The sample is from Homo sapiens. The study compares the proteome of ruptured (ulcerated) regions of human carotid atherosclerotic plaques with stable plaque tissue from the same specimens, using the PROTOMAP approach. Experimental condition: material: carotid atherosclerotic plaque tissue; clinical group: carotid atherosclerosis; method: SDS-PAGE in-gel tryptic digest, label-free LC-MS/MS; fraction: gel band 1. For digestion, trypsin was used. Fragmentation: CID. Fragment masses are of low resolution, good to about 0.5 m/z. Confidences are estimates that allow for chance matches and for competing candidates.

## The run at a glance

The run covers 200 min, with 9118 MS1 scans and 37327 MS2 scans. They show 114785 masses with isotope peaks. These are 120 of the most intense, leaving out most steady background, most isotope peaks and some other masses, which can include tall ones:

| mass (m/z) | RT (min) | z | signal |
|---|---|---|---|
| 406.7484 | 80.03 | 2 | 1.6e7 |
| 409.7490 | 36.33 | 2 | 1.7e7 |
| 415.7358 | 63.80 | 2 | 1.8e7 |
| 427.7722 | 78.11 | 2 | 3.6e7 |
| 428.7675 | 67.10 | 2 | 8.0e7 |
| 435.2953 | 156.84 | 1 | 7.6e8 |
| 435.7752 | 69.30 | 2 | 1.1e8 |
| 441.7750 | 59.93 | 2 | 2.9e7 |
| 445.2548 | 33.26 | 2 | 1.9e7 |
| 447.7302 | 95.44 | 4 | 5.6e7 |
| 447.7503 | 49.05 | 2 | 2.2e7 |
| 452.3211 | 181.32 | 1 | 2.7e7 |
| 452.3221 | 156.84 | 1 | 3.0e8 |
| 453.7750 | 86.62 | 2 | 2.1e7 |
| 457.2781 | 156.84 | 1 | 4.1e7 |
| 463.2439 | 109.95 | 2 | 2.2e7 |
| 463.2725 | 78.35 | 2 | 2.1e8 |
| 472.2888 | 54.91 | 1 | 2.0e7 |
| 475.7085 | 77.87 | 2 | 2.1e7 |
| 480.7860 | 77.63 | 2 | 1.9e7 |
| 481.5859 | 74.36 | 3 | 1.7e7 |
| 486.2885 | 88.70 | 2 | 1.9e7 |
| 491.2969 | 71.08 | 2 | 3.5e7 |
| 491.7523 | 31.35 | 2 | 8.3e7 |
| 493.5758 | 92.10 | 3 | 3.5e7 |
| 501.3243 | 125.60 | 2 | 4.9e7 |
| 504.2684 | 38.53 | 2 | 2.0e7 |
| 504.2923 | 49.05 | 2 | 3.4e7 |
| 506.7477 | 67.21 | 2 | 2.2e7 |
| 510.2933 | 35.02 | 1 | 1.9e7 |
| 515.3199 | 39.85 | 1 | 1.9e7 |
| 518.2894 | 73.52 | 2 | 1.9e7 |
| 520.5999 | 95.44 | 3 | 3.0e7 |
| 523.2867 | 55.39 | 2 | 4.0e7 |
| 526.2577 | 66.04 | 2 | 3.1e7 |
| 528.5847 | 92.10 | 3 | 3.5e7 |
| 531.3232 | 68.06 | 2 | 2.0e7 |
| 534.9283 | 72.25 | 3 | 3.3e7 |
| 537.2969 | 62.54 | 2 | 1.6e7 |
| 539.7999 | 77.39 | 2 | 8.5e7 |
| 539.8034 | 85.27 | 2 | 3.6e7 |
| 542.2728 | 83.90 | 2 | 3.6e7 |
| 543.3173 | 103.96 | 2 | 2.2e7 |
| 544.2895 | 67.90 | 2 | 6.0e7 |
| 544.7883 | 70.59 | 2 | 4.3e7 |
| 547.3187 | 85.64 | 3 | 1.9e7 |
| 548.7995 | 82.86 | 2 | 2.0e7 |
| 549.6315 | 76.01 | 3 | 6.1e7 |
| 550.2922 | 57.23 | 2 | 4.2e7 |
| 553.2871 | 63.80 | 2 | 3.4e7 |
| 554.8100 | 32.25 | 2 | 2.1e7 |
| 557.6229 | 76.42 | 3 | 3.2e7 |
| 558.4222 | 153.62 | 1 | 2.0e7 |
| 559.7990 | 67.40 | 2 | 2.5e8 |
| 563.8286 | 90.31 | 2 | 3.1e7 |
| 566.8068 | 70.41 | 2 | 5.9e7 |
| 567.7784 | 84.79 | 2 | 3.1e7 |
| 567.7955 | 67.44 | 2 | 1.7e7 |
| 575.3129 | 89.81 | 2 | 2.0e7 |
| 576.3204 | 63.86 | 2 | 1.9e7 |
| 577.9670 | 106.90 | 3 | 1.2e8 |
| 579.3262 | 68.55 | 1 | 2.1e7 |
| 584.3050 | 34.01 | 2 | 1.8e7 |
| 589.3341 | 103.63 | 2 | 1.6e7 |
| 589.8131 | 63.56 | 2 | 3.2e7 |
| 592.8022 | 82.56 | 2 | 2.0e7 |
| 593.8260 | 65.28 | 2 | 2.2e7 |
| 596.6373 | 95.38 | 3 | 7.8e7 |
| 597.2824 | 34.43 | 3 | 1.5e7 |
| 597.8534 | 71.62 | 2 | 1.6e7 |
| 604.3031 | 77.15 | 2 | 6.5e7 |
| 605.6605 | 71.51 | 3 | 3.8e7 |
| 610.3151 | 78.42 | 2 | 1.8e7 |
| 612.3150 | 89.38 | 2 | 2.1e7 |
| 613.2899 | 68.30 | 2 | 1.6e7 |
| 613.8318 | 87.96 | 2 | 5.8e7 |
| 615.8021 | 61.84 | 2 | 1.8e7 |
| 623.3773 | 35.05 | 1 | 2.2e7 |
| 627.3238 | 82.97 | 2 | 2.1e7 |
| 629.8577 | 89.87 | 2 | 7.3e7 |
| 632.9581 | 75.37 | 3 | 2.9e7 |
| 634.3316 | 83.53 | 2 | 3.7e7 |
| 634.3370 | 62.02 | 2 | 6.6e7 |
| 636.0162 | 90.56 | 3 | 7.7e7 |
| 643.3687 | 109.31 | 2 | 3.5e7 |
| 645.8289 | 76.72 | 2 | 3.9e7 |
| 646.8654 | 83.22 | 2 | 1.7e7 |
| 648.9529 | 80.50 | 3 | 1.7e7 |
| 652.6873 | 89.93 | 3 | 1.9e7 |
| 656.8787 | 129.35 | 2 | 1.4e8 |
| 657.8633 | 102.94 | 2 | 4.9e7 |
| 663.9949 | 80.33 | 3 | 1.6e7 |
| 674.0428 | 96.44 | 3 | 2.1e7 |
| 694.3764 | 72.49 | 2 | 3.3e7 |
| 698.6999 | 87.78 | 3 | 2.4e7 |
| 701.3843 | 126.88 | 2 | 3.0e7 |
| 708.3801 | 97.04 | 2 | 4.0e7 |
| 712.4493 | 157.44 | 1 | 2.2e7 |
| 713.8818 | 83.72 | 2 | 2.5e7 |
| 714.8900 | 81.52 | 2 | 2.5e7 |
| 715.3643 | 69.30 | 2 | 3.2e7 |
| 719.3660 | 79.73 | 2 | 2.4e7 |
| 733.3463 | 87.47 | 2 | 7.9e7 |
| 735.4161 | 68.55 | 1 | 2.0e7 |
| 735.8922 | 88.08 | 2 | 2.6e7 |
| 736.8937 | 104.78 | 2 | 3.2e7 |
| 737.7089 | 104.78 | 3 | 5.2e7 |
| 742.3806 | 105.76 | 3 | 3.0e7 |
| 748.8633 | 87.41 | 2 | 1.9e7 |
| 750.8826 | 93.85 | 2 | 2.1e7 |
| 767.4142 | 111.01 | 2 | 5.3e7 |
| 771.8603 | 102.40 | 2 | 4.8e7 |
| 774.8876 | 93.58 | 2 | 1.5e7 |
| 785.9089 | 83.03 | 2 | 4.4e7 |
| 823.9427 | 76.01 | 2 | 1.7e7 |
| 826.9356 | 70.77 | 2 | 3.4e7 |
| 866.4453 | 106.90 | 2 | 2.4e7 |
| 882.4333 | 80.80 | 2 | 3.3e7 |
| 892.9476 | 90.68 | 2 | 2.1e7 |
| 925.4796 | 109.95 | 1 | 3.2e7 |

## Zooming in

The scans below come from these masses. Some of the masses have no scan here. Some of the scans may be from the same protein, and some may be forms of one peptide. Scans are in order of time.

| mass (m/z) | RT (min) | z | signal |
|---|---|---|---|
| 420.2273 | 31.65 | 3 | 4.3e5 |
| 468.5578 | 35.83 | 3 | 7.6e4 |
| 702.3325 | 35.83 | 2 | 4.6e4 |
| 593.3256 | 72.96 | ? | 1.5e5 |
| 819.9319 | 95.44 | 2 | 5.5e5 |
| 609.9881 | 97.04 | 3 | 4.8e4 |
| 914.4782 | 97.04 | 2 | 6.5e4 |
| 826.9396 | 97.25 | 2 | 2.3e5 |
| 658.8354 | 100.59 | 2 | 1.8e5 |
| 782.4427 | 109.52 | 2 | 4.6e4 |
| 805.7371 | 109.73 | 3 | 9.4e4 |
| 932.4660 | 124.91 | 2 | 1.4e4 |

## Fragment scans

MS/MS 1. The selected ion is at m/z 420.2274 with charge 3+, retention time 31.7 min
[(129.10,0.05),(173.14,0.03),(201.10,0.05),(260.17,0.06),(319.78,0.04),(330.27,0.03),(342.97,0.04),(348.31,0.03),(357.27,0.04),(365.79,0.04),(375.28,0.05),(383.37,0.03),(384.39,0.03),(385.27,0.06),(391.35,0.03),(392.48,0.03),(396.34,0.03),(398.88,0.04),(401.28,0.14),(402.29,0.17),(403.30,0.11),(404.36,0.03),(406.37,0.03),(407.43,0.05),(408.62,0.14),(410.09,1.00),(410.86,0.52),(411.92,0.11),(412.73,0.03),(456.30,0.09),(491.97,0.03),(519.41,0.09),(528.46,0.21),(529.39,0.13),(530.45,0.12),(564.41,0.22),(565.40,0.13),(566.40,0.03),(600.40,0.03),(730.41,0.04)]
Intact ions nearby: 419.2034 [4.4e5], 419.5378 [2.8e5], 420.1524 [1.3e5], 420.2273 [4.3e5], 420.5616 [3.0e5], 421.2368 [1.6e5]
Ion assignments: 129.10 is y1-18; 260.17 is y2; 401.28 is y4-17; 600.40 is b5
Likeliest peptide: QEVQDLQASLK
Estimated confidence: strong, 90%

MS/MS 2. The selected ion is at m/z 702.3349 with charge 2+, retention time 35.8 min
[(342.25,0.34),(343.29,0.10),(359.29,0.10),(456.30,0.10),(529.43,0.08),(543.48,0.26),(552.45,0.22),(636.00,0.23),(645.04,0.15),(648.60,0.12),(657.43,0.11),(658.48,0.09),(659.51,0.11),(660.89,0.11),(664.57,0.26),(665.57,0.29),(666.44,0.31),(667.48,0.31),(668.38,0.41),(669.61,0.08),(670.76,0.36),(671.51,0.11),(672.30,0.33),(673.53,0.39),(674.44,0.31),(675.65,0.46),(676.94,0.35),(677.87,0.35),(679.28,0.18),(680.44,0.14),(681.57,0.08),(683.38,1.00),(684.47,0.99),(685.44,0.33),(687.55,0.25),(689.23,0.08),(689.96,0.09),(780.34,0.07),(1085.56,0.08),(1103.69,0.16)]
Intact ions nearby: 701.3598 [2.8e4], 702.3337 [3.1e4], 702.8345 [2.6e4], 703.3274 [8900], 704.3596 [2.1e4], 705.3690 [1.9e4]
Ion assignments: 543.48 is y9-18^2; 552.45 is y9^2; 636.00 is y11-18^2; 645.04 is y11^2; 780.34 is y6; 1085.56 is y9-18; 1103.69 is y9
Likeliest peptide: DGQPLLEDDHHK
Estimated confidence: strong, 90%

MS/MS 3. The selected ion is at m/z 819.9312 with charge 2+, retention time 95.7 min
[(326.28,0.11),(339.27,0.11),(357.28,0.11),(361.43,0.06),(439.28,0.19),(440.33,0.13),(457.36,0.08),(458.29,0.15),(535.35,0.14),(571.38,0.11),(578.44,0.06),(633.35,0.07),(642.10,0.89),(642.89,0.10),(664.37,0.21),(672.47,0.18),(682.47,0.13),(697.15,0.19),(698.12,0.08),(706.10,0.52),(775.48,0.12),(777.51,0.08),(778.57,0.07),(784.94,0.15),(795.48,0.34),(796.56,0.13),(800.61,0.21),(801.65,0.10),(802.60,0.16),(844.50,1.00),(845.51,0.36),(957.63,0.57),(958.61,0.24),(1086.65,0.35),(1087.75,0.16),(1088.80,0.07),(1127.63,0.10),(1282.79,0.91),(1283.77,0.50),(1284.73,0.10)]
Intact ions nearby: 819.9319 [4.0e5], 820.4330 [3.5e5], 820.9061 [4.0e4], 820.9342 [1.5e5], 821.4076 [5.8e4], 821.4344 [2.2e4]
Ion assignments: 339.27 is b3-18; 357.28 is b3; 535.35 is b5-18; 633.35 is y5; 642.10 is y11^2; 664.37 is b6-18; 682.47 is b6; 697.15 is y12-18^2; 706.10 is y12^2; 777.51 is b7-18; 795.48 is b7; 796.56 is b7+i; 844.50 is y7; 845.51 is y7+i; 957.63 is y8; 958.61 is y8+i; 1086.65 is y9; 1087.75 is y9+i; 1282.79 is y11; 1283.77 is y11+i
Likeliest peptide: EVQPVELPNC(+57.02)NLVK
Estimated confidence: strong, 90%

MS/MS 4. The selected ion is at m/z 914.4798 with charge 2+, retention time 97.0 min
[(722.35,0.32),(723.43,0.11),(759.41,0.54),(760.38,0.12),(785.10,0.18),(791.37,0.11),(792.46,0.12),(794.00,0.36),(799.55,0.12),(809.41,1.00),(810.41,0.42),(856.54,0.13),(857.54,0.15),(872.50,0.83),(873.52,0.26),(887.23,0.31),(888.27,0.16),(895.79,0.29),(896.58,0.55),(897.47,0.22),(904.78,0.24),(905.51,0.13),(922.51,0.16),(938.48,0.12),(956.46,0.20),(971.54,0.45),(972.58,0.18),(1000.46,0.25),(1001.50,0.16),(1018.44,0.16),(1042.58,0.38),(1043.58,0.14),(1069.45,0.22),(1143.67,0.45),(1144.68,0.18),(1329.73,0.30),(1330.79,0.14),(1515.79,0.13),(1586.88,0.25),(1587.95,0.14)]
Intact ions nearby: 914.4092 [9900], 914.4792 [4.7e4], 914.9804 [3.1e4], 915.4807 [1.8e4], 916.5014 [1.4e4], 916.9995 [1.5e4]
Ion assignments: 759.41 is y6; 760.38 is y6+i; 785.10 is y15-18^2; 794.00 is y15^2; 857.54 is b9; 872.50 is y7; 873.52 is y7+i; 905.51 is precursor-18^2; 938.48 is b10-18; 956.46 is b10; 971.54 is y8; 972.58 is y8+i; 1042.58 is y9; 1043.58 is y9+i; 1069.45 is b11; 1143.67 is y10; 1144.68 is y10+i; 1329.73 is y12; 1330.79 is y12+i; 1515.79 is y14; 1586.88 is y15; 1587.95 is y15+i
Likeliest peptide: IQAGEGETAVLNQLQEK
Estimated confidence: very strong, 99%

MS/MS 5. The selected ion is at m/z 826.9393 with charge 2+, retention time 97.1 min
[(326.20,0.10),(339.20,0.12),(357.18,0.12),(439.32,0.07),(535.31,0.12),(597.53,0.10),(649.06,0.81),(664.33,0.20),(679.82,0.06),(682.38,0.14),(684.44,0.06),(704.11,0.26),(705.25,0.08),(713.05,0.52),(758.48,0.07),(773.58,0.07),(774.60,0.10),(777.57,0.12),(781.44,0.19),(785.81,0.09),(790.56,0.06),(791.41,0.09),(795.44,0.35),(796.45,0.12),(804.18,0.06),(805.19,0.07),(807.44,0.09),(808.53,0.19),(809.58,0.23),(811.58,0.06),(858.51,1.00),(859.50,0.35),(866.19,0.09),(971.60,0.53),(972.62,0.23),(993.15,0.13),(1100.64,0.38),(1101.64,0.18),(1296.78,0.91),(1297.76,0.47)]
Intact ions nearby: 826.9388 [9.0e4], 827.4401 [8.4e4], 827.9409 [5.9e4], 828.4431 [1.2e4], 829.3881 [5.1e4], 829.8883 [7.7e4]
Ion assignments: 339.20 is b3-18; 357.18 is b3; 535.31 is b5-18; 649.06 is y11^2; 664.33 is b6-18; 682.38 is b6; 704.11 is y12-18^2; 713.05 is y12^2; 777.57 is b7-18; 795.44 is b7; 796.45 is b7+i; 858.51 is y7; 859.50 is y7+i; 971.60 is y8; 972.62 is y8+i; 1100.64 is y9; 1101.64 is y9+i; 1296.78 is y11; 1297.76 is y11+i
Likeliest peptide: EVQPVELPNC(+71.04)NLVK
Estimated confidence: very weak, 35%

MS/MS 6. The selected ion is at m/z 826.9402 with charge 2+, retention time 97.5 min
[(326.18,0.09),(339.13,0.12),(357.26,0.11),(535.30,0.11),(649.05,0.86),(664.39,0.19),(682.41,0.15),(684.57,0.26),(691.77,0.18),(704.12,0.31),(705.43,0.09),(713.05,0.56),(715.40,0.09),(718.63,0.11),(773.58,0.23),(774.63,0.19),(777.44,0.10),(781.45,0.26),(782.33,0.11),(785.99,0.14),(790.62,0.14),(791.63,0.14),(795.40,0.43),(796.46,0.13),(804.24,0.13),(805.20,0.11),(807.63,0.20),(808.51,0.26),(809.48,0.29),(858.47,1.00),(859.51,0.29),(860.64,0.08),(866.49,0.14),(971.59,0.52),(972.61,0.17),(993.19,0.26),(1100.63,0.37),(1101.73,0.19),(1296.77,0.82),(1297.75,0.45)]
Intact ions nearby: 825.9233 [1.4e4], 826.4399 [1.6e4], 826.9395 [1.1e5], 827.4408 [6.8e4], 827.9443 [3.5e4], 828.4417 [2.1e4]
Ion assignments: 339.13 is b3-18; 357.26 is b3; 535.30 is b5-18; 649.05 is y11^2; 664.39 is b6-18; 682.41 is b6; 704.12 is y12-18^2; 713.05 is y12^2; 777.44 is b7-18; 795.40 is b7; 796.46 is b7+i; 858.47 is y7; 859.51 is y7+i; 971.59 is y8; 972.61 is y8+i; 1100.63 is y9; 1101.73 is y9+i; 1296.77 is y11; 1297.75 is y11+i
Likeliest peptide: EVQPVELPNC(+71.04)NLVK
Estimated confidence: very weak, 35%

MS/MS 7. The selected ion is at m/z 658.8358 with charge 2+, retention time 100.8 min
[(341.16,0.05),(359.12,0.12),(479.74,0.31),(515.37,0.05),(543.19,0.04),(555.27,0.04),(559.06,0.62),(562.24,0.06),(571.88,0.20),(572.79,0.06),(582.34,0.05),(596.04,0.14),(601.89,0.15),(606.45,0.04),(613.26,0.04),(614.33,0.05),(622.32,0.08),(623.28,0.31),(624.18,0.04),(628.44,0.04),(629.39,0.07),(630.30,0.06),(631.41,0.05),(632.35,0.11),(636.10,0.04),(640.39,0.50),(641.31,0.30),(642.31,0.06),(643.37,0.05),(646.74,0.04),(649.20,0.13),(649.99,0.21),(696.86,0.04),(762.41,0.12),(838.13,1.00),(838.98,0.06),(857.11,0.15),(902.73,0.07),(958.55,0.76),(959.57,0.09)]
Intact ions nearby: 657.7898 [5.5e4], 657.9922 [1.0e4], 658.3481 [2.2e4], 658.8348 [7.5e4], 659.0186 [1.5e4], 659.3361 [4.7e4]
Ion assignments: 341.16 is b3-18; 359.12 is b3; 479.74 is y9^2; 555.27 is b5; 562.24 is y5; 614.33 is a6; 642.31 is b6; 649.99 is precursor-18^2; 762.41 is y7; 958.55 is y9; 959.57 is y9+i
Likeliest peptide: DGWPVSLSNSVR
Estimated confidence: strong, 90%

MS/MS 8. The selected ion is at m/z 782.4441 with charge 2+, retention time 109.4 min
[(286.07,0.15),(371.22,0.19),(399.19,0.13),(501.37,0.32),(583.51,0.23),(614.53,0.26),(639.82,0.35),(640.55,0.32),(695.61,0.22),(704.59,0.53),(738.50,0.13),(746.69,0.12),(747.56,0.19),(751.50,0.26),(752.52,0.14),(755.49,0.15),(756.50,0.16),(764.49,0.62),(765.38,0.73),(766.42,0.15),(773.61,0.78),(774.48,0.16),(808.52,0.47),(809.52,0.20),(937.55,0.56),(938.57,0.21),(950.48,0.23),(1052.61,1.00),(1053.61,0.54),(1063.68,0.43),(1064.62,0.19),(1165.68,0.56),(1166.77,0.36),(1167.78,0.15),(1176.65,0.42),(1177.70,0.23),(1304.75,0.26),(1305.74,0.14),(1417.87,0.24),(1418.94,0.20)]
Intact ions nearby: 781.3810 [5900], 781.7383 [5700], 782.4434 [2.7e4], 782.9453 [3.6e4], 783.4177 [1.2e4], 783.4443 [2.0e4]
Ion assignments: 286.07 is b3; 371.22 is a4 or y3-17; 399.19 is b4; 501.37 is y4; 583.51 is y10^2; 614.53 is y5; 639.82 is y11^2; 695.61 is y12-18^2; 704.59 is y12^2; 738.50 is b7-18; 751.50 is y6; 752.52 is y6+i; 756.50 is b7; 773.61 is precursor-18^2; 808.52 is y7; 809.52 is y7+i; 937.55 is y8; 938.57 is y8+i; 950.48 is b9; 1052.61 is y9; 1053.61 is y9+i; 1063.68 is b10; 1064.62 is b10+i; 1165.68 is y10; 1166.77 is y10+i; 1176.65 is b11; 1177.70 is b11+i; 1304.75 is b12; 1305.74 is b12+i; 1417.87 is b13; 1418.94 is b13+i
Likeliest peptide: GVEILDEGHILQLK
Estimated confidence: very strong, 99%

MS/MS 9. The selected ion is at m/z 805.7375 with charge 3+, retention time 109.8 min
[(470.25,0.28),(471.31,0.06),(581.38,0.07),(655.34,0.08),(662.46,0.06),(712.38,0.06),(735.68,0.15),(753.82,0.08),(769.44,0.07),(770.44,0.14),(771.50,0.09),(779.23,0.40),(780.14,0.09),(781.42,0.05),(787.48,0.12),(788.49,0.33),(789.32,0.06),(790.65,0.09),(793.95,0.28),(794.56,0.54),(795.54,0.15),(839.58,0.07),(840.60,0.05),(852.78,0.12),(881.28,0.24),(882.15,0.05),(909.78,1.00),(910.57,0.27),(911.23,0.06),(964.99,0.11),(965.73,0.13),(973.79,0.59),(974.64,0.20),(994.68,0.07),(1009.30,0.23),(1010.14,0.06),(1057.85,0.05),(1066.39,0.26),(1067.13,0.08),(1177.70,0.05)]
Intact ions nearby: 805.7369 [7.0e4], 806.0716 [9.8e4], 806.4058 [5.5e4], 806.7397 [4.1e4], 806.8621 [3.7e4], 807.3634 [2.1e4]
Ion assignments: 470.25 is b4; 471.31 is b4+i; 581.38 is b5-17; 655.34 is b6; 712.38 is b7; 735.68 is y14^2; 753.82 is y22^3; 779.23 is y15^2; 852.78 is y16^2; 881.28 is y17^2; 909.78 is y18^2; 964.99 is y19-17^2 or y19-18^2; 973.79 is y19^2; 1009.30 is y20^2; 1066.39 is y21^2
Likeliest peptide: (+27.99)-QQNAQGGFSSTQDTVVALHALSK
Estimated confidence: weak, 40%

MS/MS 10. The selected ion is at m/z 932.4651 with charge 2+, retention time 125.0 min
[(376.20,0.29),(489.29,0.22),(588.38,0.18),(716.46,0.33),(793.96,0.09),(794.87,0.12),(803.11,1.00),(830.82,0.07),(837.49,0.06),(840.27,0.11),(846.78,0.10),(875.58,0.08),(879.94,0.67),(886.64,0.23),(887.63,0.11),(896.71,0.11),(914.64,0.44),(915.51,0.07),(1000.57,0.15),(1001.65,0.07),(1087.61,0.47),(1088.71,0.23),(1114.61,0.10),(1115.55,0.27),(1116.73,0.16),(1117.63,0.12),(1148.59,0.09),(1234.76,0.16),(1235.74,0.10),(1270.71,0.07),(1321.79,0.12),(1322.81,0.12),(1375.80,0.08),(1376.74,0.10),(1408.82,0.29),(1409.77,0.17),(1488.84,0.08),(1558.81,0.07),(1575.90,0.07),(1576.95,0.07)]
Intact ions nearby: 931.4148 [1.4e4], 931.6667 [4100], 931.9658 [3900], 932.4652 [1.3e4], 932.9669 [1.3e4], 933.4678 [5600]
Ion assignments: 376.20 is y4; 489.29 is y5; 588.38 is y6; 716.46 is y7; 793.96 is y16-18^2; 803.11 is y16^2; 837.49 is y17-18^2; 846.78 is y17^2; 886.64 is y9; 887.63 is y9+i; 1000.57 is y10; 1001.65 is y10+i; 1087.61 is y11; 1088.71 is y11+i; 1148.59 is b12; 1234.76 is y12; 1235.74 is y12+i; 1321.79 is y13; 1322.81 is y13+i; 1375.80 is b14; 1408.82 is y14; 1409.77 is y14+i; 1488.84 is b15; 1558.81 is b16-17; 1575.90 is b16; 1576.95 is b16+i
Likeliest peptide: DGSPVSSFSNGLQVLSGGR
Estimated confidence: very strong, 99%

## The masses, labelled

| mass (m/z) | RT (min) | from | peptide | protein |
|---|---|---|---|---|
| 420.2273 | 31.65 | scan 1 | QEVQDLQASLK | EEA1 |
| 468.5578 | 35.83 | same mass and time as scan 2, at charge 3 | DGQPLLEDDHHK | HMCN1 |
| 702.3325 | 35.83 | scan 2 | DGQPLLEDDHHK | HMCN1 |
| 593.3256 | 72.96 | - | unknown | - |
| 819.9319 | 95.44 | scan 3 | EVQPVELPNC(+57.02)NLVK | PON1 |
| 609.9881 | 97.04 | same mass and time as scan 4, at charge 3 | IQAGEGETAVLNQLQEK | EEA1 |
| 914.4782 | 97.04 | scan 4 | IQAGEGETAVLNQLQEK | EEA1 |
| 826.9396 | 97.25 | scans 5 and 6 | EVQPVELPNC(+71.04)NLVK (only a guess) | PON1, if the peptide is right |
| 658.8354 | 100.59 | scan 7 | DGWPVSLSNSVR | HMCN1 |
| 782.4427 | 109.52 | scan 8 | GVEILDEGHILQLK | HMCN1 |
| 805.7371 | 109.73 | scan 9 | (+27.99)-QQNAQGGFSSTQDTVVALHALSK (only a guess) | A2M, if the peptide is right |
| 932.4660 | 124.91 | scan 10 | DGSPVSSFSNGLQVLSGGR | HMCN1 |

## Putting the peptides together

- Scans 1 and 4: 2 peptides of Early endosome antigen 1 (EEA1, Q15075). These scans cover residues 90-100 and 553-569 of its 1411 residues.
- Scans 2, 7, 8 and 10: 4 peptides of Hemicentin-1 (HMCN1, Q96RW7). These scans cover residues 2048-2066, 2338-2351, 2423-2434 and 2909-2920 of its 5635 residues.